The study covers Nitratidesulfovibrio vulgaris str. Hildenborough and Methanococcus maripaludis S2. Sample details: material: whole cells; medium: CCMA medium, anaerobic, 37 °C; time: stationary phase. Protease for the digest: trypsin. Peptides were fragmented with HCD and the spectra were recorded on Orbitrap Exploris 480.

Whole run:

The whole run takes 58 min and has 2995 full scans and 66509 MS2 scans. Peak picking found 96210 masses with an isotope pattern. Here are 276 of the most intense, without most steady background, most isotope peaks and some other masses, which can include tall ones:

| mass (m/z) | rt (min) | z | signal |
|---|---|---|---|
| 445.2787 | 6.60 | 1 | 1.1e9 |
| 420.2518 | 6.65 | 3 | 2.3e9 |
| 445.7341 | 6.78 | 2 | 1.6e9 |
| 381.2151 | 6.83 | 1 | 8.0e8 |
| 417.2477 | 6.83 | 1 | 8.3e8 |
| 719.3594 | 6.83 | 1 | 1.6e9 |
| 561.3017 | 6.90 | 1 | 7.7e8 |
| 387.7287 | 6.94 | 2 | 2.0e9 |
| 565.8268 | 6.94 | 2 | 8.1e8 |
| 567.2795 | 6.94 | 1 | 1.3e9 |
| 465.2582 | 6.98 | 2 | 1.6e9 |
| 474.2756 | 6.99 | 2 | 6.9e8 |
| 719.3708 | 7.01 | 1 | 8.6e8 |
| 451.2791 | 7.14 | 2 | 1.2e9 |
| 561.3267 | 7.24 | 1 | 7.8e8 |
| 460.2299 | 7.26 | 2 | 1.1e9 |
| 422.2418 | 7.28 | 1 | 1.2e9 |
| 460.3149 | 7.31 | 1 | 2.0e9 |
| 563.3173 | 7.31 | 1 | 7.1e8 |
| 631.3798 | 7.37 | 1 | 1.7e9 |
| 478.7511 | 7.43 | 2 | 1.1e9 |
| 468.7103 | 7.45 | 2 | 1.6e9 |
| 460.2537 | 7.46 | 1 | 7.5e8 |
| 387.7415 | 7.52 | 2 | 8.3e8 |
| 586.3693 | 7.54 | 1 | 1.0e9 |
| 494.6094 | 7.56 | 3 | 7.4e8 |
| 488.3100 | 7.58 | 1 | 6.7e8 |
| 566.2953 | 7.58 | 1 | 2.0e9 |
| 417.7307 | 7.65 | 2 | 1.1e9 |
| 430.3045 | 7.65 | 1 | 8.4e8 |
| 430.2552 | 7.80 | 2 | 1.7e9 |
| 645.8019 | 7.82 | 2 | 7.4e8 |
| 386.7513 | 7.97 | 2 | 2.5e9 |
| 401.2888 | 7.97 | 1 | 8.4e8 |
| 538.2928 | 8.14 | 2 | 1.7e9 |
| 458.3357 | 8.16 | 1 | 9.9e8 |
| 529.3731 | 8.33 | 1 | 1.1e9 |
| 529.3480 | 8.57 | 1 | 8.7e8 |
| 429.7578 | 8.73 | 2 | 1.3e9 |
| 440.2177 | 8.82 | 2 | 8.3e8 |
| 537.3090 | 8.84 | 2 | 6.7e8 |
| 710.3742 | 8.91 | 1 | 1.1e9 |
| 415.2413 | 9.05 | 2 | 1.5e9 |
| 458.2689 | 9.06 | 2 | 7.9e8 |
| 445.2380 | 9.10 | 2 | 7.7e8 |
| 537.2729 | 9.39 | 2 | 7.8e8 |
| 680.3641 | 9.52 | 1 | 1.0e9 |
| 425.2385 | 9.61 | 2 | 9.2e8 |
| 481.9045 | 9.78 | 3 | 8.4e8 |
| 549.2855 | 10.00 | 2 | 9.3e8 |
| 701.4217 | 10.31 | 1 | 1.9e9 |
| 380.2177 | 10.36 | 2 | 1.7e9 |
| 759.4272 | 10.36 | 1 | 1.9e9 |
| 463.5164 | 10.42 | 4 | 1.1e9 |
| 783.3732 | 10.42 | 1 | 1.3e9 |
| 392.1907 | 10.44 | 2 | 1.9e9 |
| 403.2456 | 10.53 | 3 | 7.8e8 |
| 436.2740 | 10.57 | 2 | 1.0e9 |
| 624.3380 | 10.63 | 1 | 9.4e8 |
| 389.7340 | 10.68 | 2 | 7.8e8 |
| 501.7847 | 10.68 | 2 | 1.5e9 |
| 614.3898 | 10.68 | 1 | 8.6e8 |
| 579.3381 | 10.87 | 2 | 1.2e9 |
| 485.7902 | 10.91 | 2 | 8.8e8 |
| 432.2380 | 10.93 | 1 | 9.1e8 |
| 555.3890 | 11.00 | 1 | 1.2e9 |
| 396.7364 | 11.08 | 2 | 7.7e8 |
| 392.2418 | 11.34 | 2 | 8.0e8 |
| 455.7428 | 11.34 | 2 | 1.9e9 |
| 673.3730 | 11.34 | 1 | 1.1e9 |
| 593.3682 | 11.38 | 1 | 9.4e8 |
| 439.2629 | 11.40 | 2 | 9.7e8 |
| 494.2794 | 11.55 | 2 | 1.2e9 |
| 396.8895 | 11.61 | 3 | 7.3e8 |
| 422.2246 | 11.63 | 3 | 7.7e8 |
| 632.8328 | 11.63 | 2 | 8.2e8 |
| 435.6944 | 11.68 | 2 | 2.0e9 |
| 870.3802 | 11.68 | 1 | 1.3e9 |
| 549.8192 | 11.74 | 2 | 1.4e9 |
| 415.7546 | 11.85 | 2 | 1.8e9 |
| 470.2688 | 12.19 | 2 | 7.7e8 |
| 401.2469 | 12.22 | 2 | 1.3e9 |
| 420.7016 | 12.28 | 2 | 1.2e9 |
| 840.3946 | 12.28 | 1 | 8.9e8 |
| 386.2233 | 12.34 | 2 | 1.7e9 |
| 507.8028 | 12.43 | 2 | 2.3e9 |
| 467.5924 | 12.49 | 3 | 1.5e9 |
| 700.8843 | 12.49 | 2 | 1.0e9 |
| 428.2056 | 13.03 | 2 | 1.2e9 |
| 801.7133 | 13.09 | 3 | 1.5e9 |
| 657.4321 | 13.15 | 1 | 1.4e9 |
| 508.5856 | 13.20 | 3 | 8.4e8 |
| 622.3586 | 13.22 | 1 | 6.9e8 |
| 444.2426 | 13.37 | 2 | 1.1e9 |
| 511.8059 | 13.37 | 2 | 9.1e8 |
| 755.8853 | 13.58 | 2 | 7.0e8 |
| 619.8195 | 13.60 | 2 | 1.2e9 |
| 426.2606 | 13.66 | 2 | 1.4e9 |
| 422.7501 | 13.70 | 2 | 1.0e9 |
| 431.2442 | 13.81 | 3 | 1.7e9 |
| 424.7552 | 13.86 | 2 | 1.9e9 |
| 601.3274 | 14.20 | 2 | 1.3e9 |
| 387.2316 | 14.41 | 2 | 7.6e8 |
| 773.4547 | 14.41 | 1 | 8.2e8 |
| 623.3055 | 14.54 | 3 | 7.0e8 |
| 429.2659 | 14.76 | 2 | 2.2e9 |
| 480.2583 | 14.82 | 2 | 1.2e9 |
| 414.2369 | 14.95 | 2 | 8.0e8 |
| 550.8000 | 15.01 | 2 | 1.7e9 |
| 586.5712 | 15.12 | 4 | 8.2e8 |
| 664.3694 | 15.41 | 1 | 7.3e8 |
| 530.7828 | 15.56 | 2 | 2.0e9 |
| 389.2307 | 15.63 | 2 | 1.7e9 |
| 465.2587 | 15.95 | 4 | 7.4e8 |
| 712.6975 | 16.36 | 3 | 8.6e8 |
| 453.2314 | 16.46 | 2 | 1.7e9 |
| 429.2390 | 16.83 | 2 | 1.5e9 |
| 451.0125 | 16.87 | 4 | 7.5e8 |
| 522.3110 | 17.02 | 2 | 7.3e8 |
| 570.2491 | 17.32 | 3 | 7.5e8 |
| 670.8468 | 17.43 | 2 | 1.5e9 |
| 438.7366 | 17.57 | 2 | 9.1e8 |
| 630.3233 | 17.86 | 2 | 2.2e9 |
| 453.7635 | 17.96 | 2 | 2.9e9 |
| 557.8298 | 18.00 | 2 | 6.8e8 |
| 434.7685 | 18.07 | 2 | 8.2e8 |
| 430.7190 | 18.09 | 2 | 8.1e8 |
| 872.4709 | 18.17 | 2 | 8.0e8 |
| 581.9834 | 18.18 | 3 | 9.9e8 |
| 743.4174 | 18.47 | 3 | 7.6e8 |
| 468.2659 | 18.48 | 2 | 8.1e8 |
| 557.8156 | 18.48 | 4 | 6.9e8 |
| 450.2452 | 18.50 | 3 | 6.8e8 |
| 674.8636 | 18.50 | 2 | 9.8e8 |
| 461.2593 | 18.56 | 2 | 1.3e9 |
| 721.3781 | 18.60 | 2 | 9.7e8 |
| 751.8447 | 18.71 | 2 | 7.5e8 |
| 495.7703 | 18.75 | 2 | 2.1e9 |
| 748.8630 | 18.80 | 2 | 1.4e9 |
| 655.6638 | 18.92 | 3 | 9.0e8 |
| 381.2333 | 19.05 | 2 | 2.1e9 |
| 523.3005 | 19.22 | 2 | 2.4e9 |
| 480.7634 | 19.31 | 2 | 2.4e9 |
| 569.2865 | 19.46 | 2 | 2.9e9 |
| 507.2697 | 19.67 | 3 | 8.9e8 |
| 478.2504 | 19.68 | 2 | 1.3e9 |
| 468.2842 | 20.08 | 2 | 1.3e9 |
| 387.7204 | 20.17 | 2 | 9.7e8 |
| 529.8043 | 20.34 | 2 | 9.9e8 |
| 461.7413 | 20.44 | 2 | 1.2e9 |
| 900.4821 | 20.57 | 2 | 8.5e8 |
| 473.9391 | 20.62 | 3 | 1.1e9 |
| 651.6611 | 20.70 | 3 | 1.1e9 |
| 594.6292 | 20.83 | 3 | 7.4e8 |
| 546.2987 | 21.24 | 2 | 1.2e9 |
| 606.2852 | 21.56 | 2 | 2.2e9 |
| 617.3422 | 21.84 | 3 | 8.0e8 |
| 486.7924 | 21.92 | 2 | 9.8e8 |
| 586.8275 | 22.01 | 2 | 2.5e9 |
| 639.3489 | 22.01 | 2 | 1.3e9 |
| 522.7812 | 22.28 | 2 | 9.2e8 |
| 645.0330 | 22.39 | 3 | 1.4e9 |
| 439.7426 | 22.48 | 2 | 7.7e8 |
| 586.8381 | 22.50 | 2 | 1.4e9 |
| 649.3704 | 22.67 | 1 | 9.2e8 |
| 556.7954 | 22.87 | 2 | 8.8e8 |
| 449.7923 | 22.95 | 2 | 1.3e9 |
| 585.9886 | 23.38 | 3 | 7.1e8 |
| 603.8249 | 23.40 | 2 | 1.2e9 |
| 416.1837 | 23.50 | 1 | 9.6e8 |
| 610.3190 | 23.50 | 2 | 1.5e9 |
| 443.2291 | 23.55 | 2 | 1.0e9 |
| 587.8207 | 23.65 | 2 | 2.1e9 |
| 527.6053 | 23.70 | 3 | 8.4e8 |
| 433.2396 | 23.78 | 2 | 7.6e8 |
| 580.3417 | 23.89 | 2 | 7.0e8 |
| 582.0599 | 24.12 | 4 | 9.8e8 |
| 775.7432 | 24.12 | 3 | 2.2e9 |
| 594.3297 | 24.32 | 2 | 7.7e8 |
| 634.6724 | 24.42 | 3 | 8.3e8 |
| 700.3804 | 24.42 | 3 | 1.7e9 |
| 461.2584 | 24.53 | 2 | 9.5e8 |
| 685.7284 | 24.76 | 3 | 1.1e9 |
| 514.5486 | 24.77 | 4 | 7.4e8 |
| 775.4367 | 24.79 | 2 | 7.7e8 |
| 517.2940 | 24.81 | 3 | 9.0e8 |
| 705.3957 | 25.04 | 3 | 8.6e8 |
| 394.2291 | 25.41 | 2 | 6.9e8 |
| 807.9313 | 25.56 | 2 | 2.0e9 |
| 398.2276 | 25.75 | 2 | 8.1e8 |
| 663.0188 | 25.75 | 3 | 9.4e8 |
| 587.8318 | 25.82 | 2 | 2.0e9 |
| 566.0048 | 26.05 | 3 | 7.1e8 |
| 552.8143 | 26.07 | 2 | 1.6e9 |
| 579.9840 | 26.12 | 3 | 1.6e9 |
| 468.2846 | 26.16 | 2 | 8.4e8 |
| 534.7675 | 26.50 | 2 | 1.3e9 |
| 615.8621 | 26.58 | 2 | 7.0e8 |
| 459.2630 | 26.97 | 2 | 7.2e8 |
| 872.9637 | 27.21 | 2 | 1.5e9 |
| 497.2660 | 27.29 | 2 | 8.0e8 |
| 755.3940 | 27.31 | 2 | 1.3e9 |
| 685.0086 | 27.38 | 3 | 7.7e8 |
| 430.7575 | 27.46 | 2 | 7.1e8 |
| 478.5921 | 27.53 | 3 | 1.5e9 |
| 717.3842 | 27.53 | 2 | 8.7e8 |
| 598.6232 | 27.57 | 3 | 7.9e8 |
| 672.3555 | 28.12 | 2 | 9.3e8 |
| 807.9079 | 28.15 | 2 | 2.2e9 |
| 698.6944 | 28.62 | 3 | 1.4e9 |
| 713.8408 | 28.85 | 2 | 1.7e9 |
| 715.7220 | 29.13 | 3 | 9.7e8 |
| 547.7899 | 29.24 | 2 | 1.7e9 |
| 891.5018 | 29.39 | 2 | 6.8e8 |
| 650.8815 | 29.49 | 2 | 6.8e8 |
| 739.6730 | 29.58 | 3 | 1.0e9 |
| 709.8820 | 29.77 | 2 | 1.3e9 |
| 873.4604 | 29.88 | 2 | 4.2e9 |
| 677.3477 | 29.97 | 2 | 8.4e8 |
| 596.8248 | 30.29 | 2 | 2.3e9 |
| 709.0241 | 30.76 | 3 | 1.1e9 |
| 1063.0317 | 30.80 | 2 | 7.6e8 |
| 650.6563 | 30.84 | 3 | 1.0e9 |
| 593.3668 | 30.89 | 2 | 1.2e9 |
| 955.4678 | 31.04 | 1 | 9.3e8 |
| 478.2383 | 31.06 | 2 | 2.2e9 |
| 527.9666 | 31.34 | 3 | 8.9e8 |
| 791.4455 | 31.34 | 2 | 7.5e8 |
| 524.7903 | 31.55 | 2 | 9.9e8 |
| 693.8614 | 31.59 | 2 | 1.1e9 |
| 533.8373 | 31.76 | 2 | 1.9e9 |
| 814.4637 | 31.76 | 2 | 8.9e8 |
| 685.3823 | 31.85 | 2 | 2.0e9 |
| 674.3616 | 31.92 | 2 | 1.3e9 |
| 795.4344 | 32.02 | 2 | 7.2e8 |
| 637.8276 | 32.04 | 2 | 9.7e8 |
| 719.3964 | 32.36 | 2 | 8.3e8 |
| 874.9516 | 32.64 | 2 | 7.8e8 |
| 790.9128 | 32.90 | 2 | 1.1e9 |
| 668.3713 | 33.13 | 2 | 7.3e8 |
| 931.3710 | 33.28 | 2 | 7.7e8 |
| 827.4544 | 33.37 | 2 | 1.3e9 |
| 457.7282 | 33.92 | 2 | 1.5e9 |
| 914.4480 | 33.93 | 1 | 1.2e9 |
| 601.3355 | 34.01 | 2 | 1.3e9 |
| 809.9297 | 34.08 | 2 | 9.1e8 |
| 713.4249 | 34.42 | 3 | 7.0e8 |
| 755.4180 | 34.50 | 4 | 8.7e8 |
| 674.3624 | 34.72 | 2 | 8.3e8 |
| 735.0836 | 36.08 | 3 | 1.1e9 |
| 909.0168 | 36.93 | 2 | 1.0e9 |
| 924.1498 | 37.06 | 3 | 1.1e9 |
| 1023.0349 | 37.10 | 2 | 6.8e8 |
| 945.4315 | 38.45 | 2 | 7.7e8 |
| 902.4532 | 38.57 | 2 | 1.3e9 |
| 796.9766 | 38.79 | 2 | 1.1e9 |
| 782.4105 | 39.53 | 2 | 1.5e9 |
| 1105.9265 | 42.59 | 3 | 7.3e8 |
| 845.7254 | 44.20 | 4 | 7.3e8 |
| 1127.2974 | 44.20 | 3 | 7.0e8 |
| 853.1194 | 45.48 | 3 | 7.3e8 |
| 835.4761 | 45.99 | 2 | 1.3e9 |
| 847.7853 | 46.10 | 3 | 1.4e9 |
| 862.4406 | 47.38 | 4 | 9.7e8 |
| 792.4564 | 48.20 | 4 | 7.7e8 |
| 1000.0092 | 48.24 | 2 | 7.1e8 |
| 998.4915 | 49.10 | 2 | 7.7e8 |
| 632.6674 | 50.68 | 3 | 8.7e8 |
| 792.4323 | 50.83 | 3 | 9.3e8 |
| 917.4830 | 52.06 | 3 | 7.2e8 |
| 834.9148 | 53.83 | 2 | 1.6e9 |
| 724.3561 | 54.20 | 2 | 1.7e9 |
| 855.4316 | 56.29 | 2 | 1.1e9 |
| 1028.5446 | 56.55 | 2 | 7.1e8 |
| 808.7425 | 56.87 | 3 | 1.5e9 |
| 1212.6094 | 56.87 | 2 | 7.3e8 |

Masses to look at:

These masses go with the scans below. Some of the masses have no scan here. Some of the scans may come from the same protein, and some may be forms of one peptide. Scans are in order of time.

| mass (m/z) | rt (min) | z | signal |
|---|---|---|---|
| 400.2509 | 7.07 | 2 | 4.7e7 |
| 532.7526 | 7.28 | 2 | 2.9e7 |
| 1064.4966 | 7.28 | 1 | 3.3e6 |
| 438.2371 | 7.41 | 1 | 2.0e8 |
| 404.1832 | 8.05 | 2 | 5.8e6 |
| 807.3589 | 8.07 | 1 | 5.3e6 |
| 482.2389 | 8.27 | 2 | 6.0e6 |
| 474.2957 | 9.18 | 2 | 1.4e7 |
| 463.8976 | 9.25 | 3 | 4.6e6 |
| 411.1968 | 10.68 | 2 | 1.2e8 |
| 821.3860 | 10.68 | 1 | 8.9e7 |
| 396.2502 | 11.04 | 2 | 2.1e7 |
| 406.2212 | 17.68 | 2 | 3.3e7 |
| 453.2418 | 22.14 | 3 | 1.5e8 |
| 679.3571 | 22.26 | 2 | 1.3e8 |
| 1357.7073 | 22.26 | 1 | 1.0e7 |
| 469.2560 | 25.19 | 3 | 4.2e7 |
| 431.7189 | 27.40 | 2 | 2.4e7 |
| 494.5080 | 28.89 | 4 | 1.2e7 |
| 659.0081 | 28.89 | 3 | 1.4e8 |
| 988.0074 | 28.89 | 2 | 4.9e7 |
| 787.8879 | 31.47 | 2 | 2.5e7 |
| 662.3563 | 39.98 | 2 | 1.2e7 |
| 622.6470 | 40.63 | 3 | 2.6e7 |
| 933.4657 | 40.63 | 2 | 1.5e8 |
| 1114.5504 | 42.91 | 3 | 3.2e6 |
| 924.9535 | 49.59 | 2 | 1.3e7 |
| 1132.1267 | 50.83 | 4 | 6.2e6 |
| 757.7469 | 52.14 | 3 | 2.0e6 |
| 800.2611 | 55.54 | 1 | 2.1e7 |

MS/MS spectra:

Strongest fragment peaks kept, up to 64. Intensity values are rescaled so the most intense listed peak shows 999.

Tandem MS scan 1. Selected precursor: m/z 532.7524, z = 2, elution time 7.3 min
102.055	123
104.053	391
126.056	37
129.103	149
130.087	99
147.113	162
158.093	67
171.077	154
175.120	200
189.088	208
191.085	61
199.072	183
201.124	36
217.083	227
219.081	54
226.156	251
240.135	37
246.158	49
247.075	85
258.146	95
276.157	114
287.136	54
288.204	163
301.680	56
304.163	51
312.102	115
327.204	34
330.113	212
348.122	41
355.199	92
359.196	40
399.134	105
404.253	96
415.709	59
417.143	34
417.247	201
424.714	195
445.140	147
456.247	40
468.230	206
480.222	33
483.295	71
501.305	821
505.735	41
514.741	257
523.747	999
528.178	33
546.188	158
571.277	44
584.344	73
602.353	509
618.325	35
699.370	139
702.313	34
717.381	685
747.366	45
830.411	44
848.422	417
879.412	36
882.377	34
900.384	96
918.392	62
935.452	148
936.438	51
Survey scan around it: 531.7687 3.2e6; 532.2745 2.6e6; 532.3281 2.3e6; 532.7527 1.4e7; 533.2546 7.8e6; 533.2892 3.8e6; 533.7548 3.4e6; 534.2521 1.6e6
Rank 1: ESMDTPKEK
P(correct): 99%
Protein: Phosphoenolpyruvate synthase (DVU_1833, Q72B07, Nitratidesulfovibrio vulgaris)
Peak identities:
523.747,prec-H2O++
501.305,y4+
717.381,y6+
602.353,y5+
848.422,y7+
104.053,imm(M)
226.156,internal PK
217.083,b2+
330.113,b3-H2O+
189.088,a2+
468.230,y8++
424.714,y7++
199.072,b2-H2O+
147.113,y1+
546.188,b5-H2O+
129.103,y1-H2O+
935.452,y8+
445.140,b4-H2O+
699.370,y6-H2O+
102.055,a1+
276.157,y2+
130.087,y1-NH3+
404.253,y3+
900.384,b8-H2O+
258.146,y2-H2O+
355.199,internal PKE
247.075,internal MD
584.344,y5-H2O+
483.295,y4-H2O+
918.392,b8+
191.085,internal SM-CO
415.709,y7-H2O++
301.680,y5++
219.081,internal SM
830.411,y7-H2O+
348.122,b3+
456.247,internal TPKE
359.196,y6++
327.204,internal TPK

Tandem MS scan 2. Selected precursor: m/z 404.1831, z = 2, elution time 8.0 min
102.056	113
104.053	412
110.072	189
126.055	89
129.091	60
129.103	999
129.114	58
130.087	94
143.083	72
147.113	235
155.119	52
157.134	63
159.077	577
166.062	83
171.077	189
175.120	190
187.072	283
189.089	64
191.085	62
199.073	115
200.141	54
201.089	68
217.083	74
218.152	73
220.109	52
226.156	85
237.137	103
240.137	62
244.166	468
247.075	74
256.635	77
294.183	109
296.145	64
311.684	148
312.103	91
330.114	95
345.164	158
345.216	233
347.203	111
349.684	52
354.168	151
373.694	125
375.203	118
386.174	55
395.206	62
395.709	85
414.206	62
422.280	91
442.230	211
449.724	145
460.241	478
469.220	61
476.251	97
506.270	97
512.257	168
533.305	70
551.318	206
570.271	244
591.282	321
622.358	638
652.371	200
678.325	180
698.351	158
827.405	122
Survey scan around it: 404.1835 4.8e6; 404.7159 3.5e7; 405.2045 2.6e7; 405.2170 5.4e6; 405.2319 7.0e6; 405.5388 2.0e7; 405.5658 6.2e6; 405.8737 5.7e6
Relative to scan 1, this peptide measures about 257.14 Da lighter. The peaks in common include that scan's b2+ and y1+. Moved by the same mass, divided by the ion's charge: that scan's y4+ to 244.166 (y2+ here), y5+ to 345.216 (y3+ here), y6+ to 460.241 (y4+ here), y7+ to 591.282 (y5+ here), y7++ to 296.145 (y5++ here).
Rank 1: ESMDTPK
P(correct): 99%
Protein: Phosphoenolpyruvate synthase (DVU_1833, Q72B07, Nitratidesulfovibrio vulgaris)
Peak identities:
129.103,y1-H2O+
460.241,y4+
244.166,y2+
104.053,imm(M)
591.282,y5+
147.113,y1+
345.216,y3+
442.230,y4-H2O+
199.073,b2-H2O+
102.056,a1+
330.114,b3-H2O+
130.087,y1-NH3+
226.156,y2-H2O+
217.083,b2+
296.145,y5++
189.089,a2+

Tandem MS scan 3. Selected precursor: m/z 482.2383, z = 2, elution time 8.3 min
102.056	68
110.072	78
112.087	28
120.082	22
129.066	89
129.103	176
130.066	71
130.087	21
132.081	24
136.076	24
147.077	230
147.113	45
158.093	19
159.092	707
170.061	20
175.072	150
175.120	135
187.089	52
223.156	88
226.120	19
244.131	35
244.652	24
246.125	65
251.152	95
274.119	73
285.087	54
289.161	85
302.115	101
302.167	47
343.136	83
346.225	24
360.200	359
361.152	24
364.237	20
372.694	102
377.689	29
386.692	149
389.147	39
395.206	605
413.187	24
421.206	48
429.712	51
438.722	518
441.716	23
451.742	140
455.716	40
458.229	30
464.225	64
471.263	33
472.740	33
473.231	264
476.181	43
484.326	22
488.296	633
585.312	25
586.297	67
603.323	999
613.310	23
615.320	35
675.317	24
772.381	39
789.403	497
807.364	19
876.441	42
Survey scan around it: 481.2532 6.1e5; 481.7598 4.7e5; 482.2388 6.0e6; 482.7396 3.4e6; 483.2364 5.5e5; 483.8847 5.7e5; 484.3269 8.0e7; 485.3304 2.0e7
Rank 1: SSWDKANR
P(correct): 99%
Protein: 2-dehydro-3-deoxyphosphooctonate aldolase (kdsA, P61654, Nitratidesulfovibrio vulgaris)
Peak identities:
603.323,y5+
159.092,imm(W)
488.296,y4+
395.206,y6++
438.722,y7++
789.403,y6+
360.200,y3+
473.231,prec-H2O++
147.077,a2+
175.072,b2+
386.692,y6-NH3++
175.120,y1+
302.115,internal WD
289.161,y2+
274.119,internal SW
586.297,y5-NH3+
246.125,internal SW-CO
429.712,y7-H2O++
302.167,y5++
476.181,b4+
876.441,y7+
772.381,y6-NH3+
389.147,internal SWD
244.131,internal DK
112.087,imm(R-NH3)
585.312,y5-H2O+
244.652,y4++
675.317,b6+
361.152,b3+
158.093,y1-NH3+

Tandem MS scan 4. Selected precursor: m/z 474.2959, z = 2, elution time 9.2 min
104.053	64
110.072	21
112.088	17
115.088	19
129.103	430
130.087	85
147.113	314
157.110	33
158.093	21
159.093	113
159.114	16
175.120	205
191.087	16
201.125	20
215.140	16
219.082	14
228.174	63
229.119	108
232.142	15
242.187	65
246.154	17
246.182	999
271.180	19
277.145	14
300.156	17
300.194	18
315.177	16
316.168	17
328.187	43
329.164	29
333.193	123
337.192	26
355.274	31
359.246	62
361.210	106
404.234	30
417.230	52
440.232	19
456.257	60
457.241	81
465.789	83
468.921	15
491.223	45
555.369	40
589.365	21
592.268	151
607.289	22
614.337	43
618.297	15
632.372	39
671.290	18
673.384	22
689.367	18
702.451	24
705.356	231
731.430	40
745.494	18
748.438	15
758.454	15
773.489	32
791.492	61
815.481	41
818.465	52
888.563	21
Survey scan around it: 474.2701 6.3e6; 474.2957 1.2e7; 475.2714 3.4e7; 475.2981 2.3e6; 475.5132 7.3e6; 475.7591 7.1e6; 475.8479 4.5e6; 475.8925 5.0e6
Rank 1: RHVPVLAR
P(correct): 90%
Protein: 2-dehydro-3-deoxyphosphooctonate aldolase (kdsA, P61654, Nitratidesulfovibrio vulgaris)
Peak identities:
175.120,y1+
465.789,prec-NH3++
359.246,y3+
791.492,y7+
555.369,y5+
157.110,y1-H2O+
773.489,b7+
702.451,b6+
589.365,b5+
158.093,y1-NH3+
110.072,imm(H)
745.494,a7+
112.088,imm(R-NH3)
277.145,b2-NH3+

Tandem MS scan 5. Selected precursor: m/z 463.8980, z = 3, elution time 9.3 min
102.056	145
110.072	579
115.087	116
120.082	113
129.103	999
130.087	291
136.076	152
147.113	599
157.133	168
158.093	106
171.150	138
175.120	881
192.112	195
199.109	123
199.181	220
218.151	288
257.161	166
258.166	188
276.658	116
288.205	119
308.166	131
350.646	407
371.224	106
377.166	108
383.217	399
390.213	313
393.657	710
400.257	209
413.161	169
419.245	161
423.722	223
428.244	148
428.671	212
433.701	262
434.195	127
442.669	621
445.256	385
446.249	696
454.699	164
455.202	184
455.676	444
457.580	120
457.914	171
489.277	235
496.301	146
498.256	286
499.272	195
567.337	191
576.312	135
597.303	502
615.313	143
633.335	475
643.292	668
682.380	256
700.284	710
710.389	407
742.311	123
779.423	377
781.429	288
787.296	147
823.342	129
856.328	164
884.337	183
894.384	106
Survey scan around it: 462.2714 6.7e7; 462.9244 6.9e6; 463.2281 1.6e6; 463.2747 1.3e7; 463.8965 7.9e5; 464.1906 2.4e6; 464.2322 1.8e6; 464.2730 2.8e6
Rank 1: M(ox)QHPTPDALHAR
P(correct): 99%
Protein: 2-dehydro-3-deoxyphosphooctonate aldolase (kdsA, P61654, Nitratidesulfovibrio vulgaris)
Peak identities:
175.120,y1+
110.072,imm(H)
383.217,y3+
779.423,y7+
390.213,y7++
192.112,y3++
567.337,y5+
413.161,b3+
496.301,y4+
823.342,b7+
158.093,y1-NH3+
894.384,b8+

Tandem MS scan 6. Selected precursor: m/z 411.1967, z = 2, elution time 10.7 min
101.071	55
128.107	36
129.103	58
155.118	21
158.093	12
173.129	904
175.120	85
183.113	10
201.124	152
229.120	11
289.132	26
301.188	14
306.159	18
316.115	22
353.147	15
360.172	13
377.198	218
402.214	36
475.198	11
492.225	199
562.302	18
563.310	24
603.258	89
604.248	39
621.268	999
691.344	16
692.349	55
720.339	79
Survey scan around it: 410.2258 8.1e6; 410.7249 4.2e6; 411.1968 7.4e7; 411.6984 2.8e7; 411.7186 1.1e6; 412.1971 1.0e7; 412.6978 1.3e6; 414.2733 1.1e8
Rank 1: TVEDAMR
P(correct): 99%
Protein: Phosphoenolpyruvate synthase (DVU_1833, Q72B07, Nitratidesulfovibrio vulgaris)
Peak identities:
621.268,y5+
173.129,a2+
377.198,y3+
492.225,y4+
201.124,b2+
603.258,y5-H2O+
175.120,y1+
720.339,y6+
289.132,y2-NH3+
316.115,internal EDA
306.159,y2+
360.172,y3-NH3+
158.093,y1-NH3+
229.120,internal VE
475.198,y4-NH3+
183.113,b2-H2O+

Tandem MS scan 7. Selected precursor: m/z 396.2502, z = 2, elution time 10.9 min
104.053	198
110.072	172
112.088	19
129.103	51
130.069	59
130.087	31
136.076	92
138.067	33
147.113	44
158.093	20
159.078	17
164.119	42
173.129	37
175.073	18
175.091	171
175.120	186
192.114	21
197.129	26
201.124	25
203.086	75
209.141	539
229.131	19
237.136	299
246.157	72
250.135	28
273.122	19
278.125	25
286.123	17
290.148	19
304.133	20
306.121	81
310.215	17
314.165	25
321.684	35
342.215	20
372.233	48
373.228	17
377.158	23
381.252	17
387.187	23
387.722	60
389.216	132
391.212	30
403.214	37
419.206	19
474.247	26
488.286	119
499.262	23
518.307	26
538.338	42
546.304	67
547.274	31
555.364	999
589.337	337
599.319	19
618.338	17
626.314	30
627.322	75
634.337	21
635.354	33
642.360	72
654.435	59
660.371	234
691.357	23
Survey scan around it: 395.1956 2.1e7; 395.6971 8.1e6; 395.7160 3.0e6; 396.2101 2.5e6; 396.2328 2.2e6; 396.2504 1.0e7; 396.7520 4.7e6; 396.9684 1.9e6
Rank 1: HVPVLAR
P(correct): 98%
Protein: 2-dehydro-3-deoxyphosphooctonate aldolase (kdsA, P61654, Nitratidesulfovibrio vulgaris)
Peak identities:
555.364,y5+
209.141,a2+
237.136,b2+
175.120,y1+
110.072,imm(H)
246.157,y2+
654.435,y6+
538.338,y5-NH3+
197.129,internal VP
342.215,y3-NH3+
158.093,y1-NH3+
229.131,y2-NH3+
112.088,imm(R-NH3)
310.215,internal PVL
381.252,internal PVLA
Apparently also in the isolation window: MATVVDR [z=2] - b2+ 203.086, y2+ 290.148, b3+ 304.133, y3+ 389.216, y4+ 488.286, y5+ 589.337, y6+ 660.371

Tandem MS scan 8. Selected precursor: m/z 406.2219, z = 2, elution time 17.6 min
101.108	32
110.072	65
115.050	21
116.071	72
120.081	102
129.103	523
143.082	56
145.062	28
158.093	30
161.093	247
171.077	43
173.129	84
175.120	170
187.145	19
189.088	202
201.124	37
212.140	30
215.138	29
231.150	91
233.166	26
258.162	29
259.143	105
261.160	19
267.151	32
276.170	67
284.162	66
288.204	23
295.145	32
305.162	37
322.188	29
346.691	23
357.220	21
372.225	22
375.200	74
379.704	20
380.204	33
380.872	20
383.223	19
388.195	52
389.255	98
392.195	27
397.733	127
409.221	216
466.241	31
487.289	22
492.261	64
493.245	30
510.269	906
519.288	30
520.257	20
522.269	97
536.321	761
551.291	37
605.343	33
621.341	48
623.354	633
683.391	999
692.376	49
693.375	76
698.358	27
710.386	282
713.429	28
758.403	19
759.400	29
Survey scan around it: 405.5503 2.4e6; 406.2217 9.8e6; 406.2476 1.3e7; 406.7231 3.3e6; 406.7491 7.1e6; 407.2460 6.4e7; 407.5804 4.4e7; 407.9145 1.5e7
Rank 1: TSITSFR
P(correct): 99%
Protein: 2-dehydro-3-deoxyphosphooctonate aldolase (kdsA, P61654, Nitratidesulfovibrio vulgaris)
Peak identities:
510.269,y4+
623.354,y5+
710.386,y6+
161.093,a2+
409.221,y3+
189.088,b2+
175.120,y1+
120.081,imm(F)
173.129,internal SI-CO
284.162,b3-H2O+
492.261,y4-H2O+
692.376,y6-H2O+
171.077,b2-H2O+
305.162,y2-NH3+
201.124,internal SI
605.343,y5-H2O+
158.093,y1-NH3+
493.245,y4-NH3+
215.138,internal IT
322.188,y2+
392.195,y3-NH3+
346.691,y6-H2O++
187.145,internal IT-CO
Apparently also in the isolation window: GGTQLHVFAER [z=3] - b2+ 115.050, y3+ 375.200, y4+ 522.269, y5+ 621.341, b7+ 693.375, y6+ 758.403

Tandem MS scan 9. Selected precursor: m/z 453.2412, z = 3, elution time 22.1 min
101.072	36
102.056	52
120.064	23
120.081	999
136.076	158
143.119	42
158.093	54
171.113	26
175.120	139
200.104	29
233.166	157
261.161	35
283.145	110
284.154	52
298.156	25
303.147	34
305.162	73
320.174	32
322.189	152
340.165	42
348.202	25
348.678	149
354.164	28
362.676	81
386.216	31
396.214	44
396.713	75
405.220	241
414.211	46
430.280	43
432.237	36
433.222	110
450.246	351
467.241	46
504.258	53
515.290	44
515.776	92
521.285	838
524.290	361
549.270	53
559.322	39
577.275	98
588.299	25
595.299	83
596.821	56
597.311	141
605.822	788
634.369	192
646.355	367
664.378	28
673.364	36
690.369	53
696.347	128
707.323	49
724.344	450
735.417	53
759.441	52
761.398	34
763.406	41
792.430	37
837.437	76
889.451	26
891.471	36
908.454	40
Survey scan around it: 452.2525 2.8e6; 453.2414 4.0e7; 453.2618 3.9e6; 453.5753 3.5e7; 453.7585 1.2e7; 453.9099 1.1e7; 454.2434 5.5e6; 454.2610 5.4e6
Rank 1: FYRQELAQFR
P(correct): 99%
Protein: Phosphoenolpyruvate synthase (DVU_1833, Q72B07, Nitratidesulfovibrio vulgaris)
Peak identities:
120.081,imm(F)
521.285,y4+
605.822,y9++
724.344,b5+
524.290,y8++
450.246,y3+
634.369,y5+
136.076,imm(Y)
322.189,y2+
597.311,y9-NH3++
175.120,y1+
696.347,a5+
283.145,a2+
433.222,y3-NH3+
577.275,internal YRQE
515.776,y8-NH3++
595.299,b4+
362.676,b5++
305.162,y2-NH3+
596.821,y9-H2O++
158.093,y1-NH3+
504.258,y4-NH3+
102.056,imm(E)
707.323,b5-NH3+
467.241,b3+
414.211,internal RQE
515.290,y8-H2O++
763.406,y6+
101.072,imm(Q)
432.237,y3-H2O+
891.471,y7+
320.174,internal YR
200.104,internal AQ
354.164,b5-NH3++
298.156,b4++

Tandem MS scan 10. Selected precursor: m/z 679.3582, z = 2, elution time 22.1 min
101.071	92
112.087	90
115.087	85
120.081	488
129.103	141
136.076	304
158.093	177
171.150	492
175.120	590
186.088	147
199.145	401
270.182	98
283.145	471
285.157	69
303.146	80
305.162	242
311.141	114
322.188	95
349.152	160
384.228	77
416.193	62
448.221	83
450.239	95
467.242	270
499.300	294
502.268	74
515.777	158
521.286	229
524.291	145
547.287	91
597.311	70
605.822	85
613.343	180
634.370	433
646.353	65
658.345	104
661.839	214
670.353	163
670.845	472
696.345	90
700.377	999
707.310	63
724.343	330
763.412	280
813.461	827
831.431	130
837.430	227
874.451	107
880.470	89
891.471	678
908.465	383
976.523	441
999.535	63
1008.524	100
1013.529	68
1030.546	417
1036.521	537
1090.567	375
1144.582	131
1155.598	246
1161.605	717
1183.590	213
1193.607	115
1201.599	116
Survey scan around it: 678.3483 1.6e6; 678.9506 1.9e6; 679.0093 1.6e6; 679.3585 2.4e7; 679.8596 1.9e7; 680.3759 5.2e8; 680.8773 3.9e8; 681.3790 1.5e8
The same neutral mass as scan 9, in a different charge state and at about the same time. Shared peaks include scan 9's y1+, y2+, y4+, y5+, y6+, y7+, y8++ and y9++.
Rank 1: FYRQELAQFR
P(correct): 99%
Protein: Phosphoenolpyruvate synthase (DVU_1833, Q72B07, Nitratidesulfovibrio vulgaris)
Peak identities:
891.471,y7+
175.120,y1+
1036.521,b8+
120.081,imm(F)
670.845,prec-NH3++
283.145,a2+
634.370,y5+
1030.546,y8-NH3+
908.465,b7+
724.343,b5+
136.076,imm(Y)
763.412,y6+
467.242,b3+
1155.598,a9+
305.162,y2-NH3+
521.286,y4+
837.430,b6+
1183.590,b9+
158.093,y1-NH3+
670.353,prec-H2O++
515.777,y8-NH3++
524.291,y8++
1193.607,y9-NH3+
311.141,b2+
874.451,y7-NH3+
1008.524,a8+
322.188,y2+
101.071,imm(Q)
696.345,a5+
112.087,imm(R-NH3)
880.470,a7+
605.822,y9++
597.311,y9-NH3++

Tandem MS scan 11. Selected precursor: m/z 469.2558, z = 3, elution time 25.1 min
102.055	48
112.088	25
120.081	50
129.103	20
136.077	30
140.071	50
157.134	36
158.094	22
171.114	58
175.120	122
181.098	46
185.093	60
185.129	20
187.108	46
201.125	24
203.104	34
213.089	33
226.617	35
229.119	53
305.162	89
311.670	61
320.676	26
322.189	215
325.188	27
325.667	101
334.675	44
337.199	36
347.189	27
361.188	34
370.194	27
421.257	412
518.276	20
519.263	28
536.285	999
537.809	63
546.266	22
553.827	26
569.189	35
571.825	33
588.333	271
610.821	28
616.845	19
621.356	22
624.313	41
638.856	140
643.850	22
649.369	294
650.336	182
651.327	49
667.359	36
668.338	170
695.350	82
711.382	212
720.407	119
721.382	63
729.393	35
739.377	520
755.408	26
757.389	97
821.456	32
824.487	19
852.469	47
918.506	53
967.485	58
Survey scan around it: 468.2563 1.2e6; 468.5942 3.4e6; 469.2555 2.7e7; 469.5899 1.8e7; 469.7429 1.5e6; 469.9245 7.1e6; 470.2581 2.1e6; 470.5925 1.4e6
Rank 1: not identified

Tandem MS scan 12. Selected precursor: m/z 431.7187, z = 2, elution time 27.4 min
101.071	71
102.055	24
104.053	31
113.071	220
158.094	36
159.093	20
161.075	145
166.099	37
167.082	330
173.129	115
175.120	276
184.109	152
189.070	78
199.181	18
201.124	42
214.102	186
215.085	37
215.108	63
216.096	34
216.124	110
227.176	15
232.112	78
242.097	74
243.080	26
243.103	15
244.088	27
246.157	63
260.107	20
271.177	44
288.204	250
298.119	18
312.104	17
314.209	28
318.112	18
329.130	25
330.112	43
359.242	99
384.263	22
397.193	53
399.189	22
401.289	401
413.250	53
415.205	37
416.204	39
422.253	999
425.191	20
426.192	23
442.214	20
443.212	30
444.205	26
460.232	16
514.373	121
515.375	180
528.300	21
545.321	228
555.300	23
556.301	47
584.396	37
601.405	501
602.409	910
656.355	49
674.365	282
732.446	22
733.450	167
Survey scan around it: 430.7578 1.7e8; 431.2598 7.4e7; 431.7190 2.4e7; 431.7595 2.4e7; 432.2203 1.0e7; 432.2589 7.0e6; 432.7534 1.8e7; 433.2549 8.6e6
Rank 1: GMEWLAR
P(correct): 99%
Protein: 2-dehydro-3-deoxyphosphooctonate aldolase (kdsA, P61654, Nitratidesulfovibrio vulgaris)
Peak identities:
674.365,y5+
175.120,y1+
545.321,y4+
161.075,a2+
359.242,y3+
189.070,b2+
246.157,y2+
656.355,y5-H2O+
158.094,y1-NH3+
104.053,imm(M)
102.055,imm(E)
528.300,y4-NH3+
159.093,imm(W)
318.112,b3+
Apparently also in the isolation window: QMSLLLR [z=2] - b2+ 260.107, y2+ 288.204, y3+ 401.289, y4+ 514.373, y5+ 601.405, y6+ 732.446

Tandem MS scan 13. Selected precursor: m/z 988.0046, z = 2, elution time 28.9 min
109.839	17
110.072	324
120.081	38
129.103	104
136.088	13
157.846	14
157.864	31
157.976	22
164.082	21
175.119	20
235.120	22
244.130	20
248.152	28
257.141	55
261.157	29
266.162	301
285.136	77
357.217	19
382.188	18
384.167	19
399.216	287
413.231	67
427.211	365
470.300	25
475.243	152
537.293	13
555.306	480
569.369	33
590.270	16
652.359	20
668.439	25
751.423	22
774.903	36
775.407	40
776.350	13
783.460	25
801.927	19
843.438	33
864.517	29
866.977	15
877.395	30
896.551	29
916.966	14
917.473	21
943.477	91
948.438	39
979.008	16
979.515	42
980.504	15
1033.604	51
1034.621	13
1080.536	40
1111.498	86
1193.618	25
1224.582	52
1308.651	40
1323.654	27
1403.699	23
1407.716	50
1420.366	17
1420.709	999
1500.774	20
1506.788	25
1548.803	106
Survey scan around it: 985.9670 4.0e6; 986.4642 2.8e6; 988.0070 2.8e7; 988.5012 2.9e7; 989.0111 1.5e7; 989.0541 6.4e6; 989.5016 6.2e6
Rank 1: AAFHKPVIYATWDWNR
P(correct): 99%
Protein: Phosphoenolpyruvate synthase (DVU_1833, Q72B07, Nitratidesulfovibrio vulgaris)
Peak identities:
1420.709,y11+
555.306,b5+
427.211,b4+
110.072,imm(H)
266.162,internal HK
399.216,a4+
475.243,y3+
1548.803,y12+
943.477,y15-H2O++
1111.498,y8+
285.136,internal FH
413.231,internal FHK
257.141,internal FH-CO
1224.582,y9+
775.407,y12++ 13C
948.438,y7+
120.081,imm(F)
774.903,y12++
843.438,y13++
877.395,y6+
864.517,b8+
1323.654,y10+
751.423,b7+
917.473,y14++ 13C
175.119,y1+
1500.774,b13+
652.359,b6+
590.270,y4+
979.008,prec-H2O++
916.966,y14++
537.293,b5-H2O+
776.350,y5+

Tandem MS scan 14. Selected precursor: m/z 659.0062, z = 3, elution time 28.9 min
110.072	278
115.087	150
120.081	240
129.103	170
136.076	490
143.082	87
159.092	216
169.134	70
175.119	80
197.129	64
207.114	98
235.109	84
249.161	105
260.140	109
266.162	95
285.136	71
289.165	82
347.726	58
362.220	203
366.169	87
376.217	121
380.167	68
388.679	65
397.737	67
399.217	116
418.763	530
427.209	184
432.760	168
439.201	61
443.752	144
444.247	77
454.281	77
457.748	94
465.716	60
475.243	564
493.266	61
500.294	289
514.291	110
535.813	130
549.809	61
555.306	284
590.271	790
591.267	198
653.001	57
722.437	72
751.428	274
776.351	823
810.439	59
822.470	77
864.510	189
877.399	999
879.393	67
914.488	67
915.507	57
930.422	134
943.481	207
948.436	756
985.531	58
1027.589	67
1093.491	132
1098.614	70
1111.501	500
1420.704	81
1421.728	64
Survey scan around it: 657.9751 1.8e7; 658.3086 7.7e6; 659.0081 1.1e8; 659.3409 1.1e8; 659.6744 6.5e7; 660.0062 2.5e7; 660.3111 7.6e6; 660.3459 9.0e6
Same neutral mass as scan 13, at another charge and at about the same time. The peaks in common include scan 13's y1+, y3+, y4+, y5+, y6+, y7+, y8+ and y11+.
Rank 1: AAFHKPVIYATWDWNR
P(correct): 99%
Protein: Phosphoenolpyruvate synthase (DVU_1833, Q72B07, Nitratidesulfovibrio vulgaris)
Peak identities:
877.399,y6+
776.351,y5+
590.271,y4+
948.436,y7+
475.243,y3+
1111.501,y8+
136.076,imm(Y)
555.306,b5+
110.072,imm(H)
751.428,b7+
120.081,imm(F)
159.092,imm(W)
943.481,y15-H2O++
864.510,b8+
427.209,b4+
432.760,b8++
115.087,a2+
930.422,y7-H2O+
1093.491,y8-H2O+
376.217,b7++
399.217,a4+
514.291,b9++
207.114,internal YA-CO
266.162,internal HK
143.082,b2+
235.109,internal YA
289.165,y2+
1420.704,y11+
175.119,y1+
285.136,internal FH
169.134,internal PV-CO
1098.614,b10+
380.167,y5-NH3++
388.679,y5++
197.129,internal PV
549.809,b10++
439.201,y6++
465.716,y7-H2O++
653.001,prec-H2O+++

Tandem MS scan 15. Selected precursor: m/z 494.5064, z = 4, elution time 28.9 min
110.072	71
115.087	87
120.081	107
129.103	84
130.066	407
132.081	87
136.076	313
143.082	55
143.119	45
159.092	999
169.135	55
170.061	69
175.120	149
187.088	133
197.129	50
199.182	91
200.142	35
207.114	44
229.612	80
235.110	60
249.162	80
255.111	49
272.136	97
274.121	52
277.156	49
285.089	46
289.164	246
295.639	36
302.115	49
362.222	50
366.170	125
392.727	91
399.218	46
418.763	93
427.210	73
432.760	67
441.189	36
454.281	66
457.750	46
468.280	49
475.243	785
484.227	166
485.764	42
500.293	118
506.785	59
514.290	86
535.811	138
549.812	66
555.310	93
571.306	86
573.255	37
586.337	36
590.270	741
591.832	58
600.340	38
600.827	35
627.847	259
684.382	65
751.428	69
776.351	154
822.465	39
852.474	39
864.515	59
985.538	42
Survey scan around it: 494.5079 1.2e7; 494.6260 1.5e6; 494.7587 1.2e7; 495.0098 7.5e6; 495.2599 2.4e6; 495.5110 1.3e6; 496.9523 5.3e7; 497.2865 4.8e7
Same neutral mass as scan 14, in a different charge state and at about the same time. Recurring here: scan 14's b8++, b9++, b10++, y1+, y2+, y3+, y4+ and y5+.
Rank 1: AAFHKPVIYATWDWNR
P(correct): 99%
Protein: Phosphoenolpyruvate synthase (DVU_1833, Q72B07, Nitratidesulfovibrio vulgaris)
Peak identities:
159.092,imm(W)
475.243,y3+
590.270,y4+
136.076,imm(Y)
289.164,y2+
776.351,y5+
175.120,y1+
120.081,imm(F)
555.310,b5+
115.087,a2+
514.290,b9++
229.612,y3-NH3++
249.162,internal IY-CO
427.210,b4+
110.072,imm(H)
751.428,b7+
432.760,b8++
549.812,b10++
235.110,internal YA
864.515,b8+
169.135,internal PV-CO
143.082,b2+
274.121,internal WD-CO
197.129,internal PV
277.156,internal IY
302.115,internal WD
399.218,a4+
207.114,internal YA-CO
600.340,b11++
295.639,y4++

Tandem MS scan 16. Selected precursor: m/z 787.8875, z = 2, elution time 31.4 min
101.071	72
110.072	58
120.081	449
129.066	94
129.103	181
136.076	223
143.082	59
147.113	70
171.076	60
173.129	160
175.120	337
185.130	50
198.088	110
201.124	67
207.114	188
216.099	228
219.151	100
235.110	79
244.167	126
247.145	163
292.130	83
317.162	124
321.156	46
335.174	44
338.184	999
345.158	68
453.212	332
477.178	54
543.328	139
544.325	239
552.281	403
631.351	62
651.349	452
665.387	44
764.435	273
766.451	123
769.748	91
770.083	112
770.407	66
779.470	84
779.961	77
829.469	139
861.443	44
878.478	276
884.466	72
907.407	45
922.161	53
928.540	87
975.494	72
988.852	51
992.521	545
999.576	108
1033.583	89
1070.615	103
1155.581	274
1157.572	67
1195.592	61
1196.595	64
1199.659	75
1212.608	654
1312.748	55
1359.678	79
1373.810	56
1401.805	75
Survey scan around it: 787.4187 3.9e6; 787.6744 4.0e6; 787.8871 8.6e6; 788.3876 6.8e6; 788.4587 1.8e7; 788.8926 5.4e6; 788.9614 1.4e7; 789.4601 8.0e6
Rank 1: GASFGYNNLVVDYR
P(correct): 99%
Protein: 2-dehydro-3-deoxyphosphooctonate aldolase (kdsA, P61654, Nitratidesulfovibrio vulgaris)
Peak identities:
338.184,y2+
1212.608,y10+
992.521,y8+
651.349,y5+
120.081,imm(F)
552.281,y4+
175.120,y1+
453.212,y3+
878.478,y7+
1155.581,y9+
764.435,y6+
216.099,b3+
136.076,imm(Y)
207.114,internal SF-CO
198.088,b3-H2O+
129.066,b2+
292.130,internal SFG
235.110,internal SF
1359.678,y11+
975.494,y8-NH3+
101.071,a2+
345.158,b4-H2O+
321.156,y2-NH3+
907.407,b9-NH3+
861.443,y7-NH3+
Apparently also in the isolation window: VFLEAAVFRPGTIR [z=2] - b2+ 247.145, y5+ 543.328, b6+ 631.351, b9+ 1033.583, b13+ 1401.805

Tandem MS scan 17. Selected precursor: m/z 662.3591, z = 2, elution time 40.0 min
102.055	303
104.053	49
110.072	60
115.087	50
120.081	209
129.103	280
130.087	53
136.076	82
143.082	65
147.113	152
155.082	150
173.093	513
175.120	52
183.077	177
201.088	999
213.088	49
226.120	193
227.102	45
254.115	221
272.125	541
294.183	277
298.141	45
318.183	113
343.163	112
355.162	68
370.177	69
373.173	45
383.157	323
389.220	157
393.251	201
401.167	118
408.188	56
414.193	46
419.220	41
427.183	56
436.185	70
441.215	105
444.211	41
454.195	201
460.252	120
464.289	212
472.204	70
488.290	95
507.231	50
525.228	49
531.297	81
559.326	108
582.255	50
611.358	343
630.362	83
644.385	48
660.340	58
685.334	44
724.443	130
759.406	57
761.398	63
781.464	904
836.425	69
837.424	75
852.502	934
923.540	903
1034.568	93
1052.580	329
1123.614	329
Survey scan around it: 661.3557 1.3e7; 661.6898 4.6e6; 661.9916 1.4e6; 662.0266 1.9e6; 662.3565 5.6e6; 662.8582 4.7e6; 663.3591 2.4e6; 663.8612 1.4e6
Rank 1: EAAEAAGLFAVFK
P(correct): 99%
Protein: 2-dehydro-3-deoxyphosphooctonate aldolase (kdsA, P61654, Nitratidesulfovibrio vulgaris)
Peak identities:
201.088,b2+
852.502,y8+
781.464,y7+
923.540,y9+
272.125,b3+
173.093,a2+
611.358,y5+
1123.614,y11+
1052.580,y10+
383.157,b4-H2O+
102.055,a1+
129.103,y1-H2O+
294.183,y2+
254.115,b3-H2O+
464.289,y4+
120.081,imm(F)
454.195,b5-H2O+
393.251,y3+
183.077,b2-H2O+
389.220,internal AGLF
147.113,y1+
724.443,y6+
401.167,b4+
318.183,internal GLF
343.163,internal AAEA
1034.568,y10-H2O+
472.204,b5+
143.082,internal AA
130.087,y1-NH3+
115.087,internal AA-CO
582.255,b7-H2O+
525.228,b6-H2O+
373.173,a4+
444.211,a5+

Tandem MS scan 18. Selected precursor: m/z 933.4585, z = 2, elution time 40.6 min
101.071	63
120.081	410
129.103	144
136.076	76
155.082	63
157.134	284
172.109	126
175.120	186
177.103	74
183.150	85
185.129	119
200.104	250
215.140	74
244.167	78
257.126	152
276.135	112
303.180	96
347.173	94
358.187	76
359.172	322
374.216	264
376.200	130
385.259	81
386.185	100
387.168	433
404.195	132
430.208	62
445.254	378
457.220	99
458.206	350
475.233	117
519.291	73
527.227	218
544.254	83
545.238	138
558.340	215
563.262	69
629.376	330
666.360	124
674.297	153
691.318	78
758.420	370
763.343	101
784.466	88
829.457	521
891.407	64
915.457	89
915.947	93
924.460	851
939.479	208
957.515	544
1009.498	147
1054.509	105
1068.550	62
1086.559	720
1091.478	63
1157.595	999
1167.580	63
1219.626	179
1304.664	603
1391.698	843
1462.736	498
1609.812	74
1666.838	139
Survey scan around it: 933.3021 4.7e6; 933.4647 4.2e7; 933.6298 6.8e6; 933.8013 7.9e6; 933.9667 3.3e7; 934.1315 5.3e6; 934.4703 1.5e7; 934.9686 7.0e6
Rank 1: QAGFASFAEQAEALAAQR
P(correct): 90%
Protein: Phosphoenolpyruvate synthase (DVU_1833, Q72B07, Nitratidesulfovibrio vulgaris)
Peak identities:
1157.595,y11+
924.460,prec-H2O++
1391.698,y13+
1086.559,y10+
1304.664,y12+
957.515,y9+
829.457,y8+
1462.736,y14+
387.168,b4-NH3+
120.081,imm(F)
445.254,y4+
758.420,y7+
458.206,b5-NH3+
629.376,y6+
157.134,internal AL-CO
374.216,y3+
200.104,b2+
558.340,y5+
175.120,y1+
257.126,b3+
1666.838,y16+
545.238,b6-NH3+
404.195,b4+
376.200,a4+
172.109,a2+
185.129,internal AL
475.233,b5+
276.135,internal AGF
763.343,b8-NH3+
386.185,b4-H2O+
457.220,b5-H2O+
303.180,y2+
347.173,internal AGFA
544.254,b6-H2O+
691.318,b7-H2O+
1609.812,y15+
891.407,b9-H2O+
1091.478,b11-NH3+
101.071,a1+
1068.550,y10-H2O+

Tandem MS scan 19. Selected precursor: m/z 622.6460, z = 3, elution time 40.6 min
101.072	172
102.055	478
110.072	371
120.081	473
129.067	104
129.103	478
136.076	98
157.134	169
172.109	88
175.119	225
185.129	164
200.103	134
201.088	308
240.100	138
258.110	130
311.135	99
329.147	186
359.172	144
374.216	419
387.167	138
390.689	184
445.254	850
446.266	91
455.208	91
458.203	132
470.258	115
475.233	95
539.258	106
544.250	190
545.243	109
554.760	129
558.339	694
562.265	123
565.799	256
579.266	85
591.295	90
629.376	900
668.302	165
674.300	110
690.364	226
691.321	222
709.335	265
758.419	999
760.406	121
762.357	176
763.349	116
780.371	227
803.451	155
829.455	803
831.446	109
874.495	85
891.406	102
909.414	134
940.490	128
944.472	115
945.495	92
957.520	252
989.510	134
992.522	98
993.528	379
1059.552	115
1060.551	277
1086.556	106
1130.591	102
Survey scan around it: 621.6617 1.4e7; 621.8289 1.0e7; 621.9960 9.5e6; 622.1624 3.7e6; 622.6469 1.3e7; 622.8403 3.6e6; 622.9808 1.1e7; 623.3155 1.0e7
Same neutral mass as scan 18, at another charge and at about the same time. The peaks in common include scan 18's y3+, y4+, y5+, y6+, y7+, y8+, y9+ and y10+.
Rank 1: QAGFASFAEQAEALAAQR
P(correct): 99%
Protein: Phosphoenolpyruvate synthase (DVU_1833, Q72B07, Nitratidesulfovibrio vulgaris)
Peak identities:
758.419,y7+
629.376,y6+
445.254,y4+
829.455,y8+
558.339,y5+
102.055,imm(E)
120.081,imm(F)
374.216,y3+
201.088,internal AE
709.335,b7+
957.520,y9+
780.371,b8+
175.119,y1+
691.321,b7-H2O+
544.250,b6-H2O+
329.147,internal AEQ
762.357,b8-H2O+
101.072,a1+
157.134,internal AL-CO
185.129,internal AL
240.100,b3-NH3+
387.167,b4-NH3+
200.103,b2+
909.414,b9+
458.203,b5-NH3+
258.110,internal EQ
940.490,y9-NH3+
562.265,b6+
763.349,b8-NH3+
470.258,y9-H2O++
545.243,b6-NH3+
1086.556,y10+
129.067,internal AG
891.406,b9-H2O+
311.135,internal AEQ-H2O
475.233,b5+
172.109,a2+

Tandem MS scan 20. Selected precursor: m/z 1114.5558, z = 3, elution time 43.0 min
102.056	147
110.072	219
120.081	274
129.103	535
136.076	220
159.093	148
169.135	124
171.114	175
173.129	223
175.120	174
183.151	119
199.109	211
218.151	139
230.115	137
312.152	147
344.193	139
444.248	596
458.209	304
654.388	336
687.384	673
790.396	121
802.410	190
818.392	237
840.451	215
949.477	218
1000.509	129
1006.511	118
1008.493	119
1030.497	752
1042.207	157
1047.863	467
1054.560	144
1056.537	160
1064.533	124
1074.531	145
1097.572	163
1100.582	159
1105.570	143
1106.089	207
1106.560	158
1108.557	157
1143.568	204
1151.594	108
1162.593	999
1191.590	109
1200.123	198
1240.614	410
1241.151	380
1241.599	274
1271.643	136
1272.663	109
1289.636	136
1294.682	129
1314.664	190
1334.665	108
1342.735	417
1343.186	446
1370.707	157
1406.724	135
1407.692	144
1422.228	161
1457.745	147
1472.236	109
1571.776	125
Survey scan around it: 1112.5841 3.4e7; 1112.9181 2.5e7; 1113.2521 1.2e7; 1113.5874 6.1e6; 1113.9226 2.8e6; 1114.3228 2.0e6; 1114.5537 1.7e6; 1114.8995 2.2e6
Rank 1: SIPTMQGFGVPVVFDATHSVQLPGGLGGSSGGER
P(correct): 90%
Protein: 2-dehydro-3-deoxyphosphooctonate aldolase (kdsA, P61654, Nitratidesulfovibrio vulgaris)
Peak identities:
1162.593,y24++
1030.497,y12+
1047.863,y32+++
458.209,internal PTMQ
120.081,imm(F)
173.129,a2+
110.072,imm(H)
175.120,y1+
1108.557,prec-H2O+++
1370.707,y15+
102.056,imm(E)
1457.745,y16+
1271.643,y14+
1406.724,y29++
1064.533,y22++
1472.236,y30++

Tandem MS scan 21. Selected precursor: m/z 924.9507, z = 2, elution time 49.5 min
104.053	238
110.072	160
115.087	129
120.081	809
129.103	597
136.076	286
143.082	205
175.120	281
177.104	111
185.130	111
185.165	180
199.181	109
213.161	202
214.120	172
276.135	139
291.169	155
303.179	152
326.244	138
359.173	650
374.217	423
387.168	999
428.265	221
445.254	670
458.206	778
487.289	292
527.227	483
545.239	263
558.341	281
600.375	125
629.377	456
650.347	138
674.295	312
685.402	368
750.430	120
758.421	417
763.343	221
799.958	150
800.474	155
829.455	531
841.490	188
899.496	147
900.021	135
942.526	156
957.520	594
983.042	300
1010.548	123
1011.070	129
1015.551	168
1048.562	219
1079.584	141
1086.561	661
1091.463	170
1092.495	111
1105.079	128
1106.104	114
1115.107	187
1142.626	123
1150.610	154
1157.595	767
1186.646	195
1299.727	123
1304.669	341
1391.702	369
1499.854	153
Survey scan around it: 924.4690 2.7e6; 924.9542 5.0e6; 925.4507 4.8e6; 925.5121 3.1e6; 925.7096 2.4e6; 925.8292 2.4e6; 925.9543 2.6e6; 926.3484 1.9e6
Relative to scan 18, this peptide measures about 17.02 Da lighter. Recurring here: scan 18's y6+, y7+, y8+, y9+, y10+, y11+, y12+ and y13+. Moved by the same mass: that scan's b5+ to 458.206.
Rank 1: (pyro)-QAGFASFAEQAEALAAQR
P(correct): 99%
Protein: Phosphoenolpyruvate synthase (DVU_1833, Q72B07, Nitratidesulfovibrio vulgaris)
Peak identities:
387.168,b4+
120.081,imm(F)
458.206,b5+
1157.595,y11+
445.254,y4+
1086.561,y10+
359.173,a4+
957.520,y9+
829.455,y8+
527.227,b6-H2O+
629.377,y6+
374.217,y3+
758.421,y7+
1391.702,y13+
1304.669,y12+
674.295,b7-H2O+
175.120,y1+
558.341,y5+
545.239,b6+
763.343,b8+
143.082,internal AA
303.179,y2+
276.135,internal AGF
115.087,internal AA-CO
185.130,internal AL

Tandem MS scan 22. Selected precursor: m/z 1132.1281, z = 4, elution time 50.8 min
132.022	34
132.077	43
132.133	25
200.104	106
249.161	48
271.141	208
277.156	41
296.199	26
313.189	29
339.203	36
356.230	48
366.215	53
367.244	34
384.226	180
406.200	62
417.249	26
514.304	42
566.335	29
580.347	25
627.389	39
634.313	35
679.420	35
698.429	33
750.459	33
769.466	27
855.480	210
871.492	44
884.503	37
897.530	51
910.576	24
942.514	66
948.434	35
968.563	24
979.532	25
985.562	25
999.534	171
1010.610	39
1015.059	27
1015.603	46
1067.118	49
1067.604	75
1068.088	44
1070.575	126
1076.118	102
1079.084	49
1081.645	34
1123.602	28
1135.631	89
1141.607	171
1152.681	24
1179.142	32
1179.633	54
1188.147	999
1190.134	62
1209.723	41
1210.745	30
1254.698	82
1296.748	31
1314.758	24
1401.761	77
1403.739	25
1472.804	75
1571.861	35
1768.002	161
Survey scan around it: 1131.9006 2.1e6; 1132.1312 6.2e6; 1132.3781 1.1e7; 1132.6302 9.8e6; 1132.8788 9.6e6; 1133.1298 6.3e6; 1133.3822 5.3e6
Rank 1: no peptide assigned

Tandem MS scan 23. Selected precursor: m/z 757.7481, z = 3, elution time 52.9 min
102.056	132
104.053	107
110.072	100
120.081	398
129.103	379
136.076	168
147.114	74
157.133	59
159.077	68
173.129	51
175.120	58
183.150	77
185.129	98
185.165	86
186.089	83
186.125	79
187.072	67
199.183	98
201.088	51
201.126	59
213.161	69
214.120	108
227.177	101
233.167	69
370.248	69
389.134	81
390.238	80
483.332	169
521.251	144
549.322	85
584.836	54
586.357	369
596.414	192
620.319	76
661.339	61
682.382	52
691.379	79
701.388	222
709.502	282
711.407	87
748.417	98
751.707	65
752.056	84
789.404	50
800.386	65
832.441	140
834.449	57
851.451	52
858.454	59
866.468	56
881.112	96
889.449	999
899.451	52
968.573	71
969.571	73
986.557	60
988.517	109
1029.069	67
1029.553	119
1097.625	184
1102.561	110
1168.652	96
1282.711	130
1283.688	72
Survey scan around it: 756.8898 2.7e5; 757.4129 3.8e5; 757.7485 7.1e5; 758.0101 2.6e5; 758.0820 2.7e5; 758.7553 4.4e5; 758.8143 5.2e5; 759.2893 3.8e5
Rank 1: no reliable match

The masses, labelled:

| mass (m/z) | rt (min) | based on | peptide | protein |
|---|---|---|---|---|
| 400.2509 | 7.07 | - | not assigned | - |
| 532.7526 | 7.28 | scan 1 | ESMDTPKEK | Phosphoenolpyruvate synthase (Q72B07) |
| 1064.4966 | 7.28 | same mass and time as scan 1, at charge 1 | ESMDTPKEK | Phosphoenolpyruvate synthase (Q72B07) |
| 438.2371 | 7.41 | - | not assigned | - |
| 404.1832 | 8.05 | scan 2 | ESMDTPK | Phosphoenolpyruvate synthase (Q72B07) |
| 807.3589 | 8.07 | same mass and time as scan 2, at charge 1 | ESMDTPK | Phosphoenolpyruvate synthase (Q72B07) |
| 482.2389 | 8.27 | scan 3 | SSWDKANR | kdsA |
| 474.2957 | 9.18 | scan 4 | RHVPVLAR | kdsA |
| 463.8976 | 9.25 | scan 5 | M(ox)QHPTPDALHAR | kdsA |
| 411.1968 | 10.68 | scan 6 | TVEDAMR | Phosphoenolpyruvate synthase (Q72B07) |
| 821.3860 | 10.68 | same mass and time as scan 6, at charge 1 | TVEDAMR | Phosphoenolpyruvate synthase (Q72B07) |
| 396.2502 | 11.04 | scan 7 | HVPVLAR | kdsA |
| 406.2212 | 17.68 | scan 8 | TSITSFR | kdsA |
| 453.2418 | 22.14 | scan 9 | FYRQELAQFR | Phosphoenolpyruvate synthase (Q72B07) |
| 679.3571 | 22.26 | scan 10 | FYRQELAQFR | Phosphoenolpyruvate synthase (Q72B07) |
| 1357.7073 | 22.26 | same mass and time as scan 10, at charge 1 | FYRQELAQFR | Phosphoenolpyruvate synthase (Q72B07) |
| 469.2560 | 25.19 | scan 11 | not assigned | - |
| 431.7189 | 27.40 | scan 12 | GMEWLAR | kdsA |
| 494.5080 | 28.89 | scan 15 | AAFHKPVIYATWDWNR | Phosphoenolpyruvate synthase (Q72B07) |
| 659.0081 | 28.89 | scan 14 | AAFHKPVIYATWDWNR | Phosphoenolpyruvate synthase (Q72B07) |
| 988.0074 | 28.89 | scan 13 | AAFHKPVIYATWDWNR | Phosphoenolpyruvate synthase (Q72B07) |
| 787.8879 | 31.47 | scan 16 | GASFGYNNLVVDYR | kdsA |
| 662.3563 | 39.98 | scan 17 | EAAEAAGLFAVFK | kdsA |
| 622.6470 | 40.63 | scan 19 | QAGFASFAEQAEALAAQR | Phosphoenolpyruvate synthase (Q72B07) |
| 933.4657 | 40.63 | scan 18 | QAGFASFAEQAEALAAQR | Phosphoenolpyruvate synthase (Q72B07) |
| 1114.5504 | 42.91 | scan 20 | SIPTMQGFGVPVVFDATHSVQLPGGLGGSSGGER | kdsA |
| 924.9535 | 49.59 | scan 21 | (pyro)-QAGFASFAEQAEALAAQR | Phosphoenolpyruvate synthase (Q72B07) |
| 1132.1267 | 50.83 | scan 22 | not assigned | - |
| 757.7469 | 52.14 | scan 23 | not assigned | - |
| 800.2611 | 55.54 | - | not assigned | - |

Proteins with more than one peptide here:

- Scans 1, 2, 6, 9, 10, 13, 14, 15, 18, 19 and 21: 6 peptides of Phosphoenolpyruvate synthase (DVU_1833, Q72B07, Nitratidesulfovibrio vulgaris). These scans cover residues 1128-1187 of its 1191 residues.
- Scans 3, 4, 5, 7, 8, 12, 16, 17 and 20: 9 peptides of 2-dehydro-3-deoxyphosphooctonate aldolase (kdsA, P61654, Nitratidesulfovibrio vulgaris). These scans cover residues 1-12, 41-68, 75-81 and 167-222 of its 273 residues.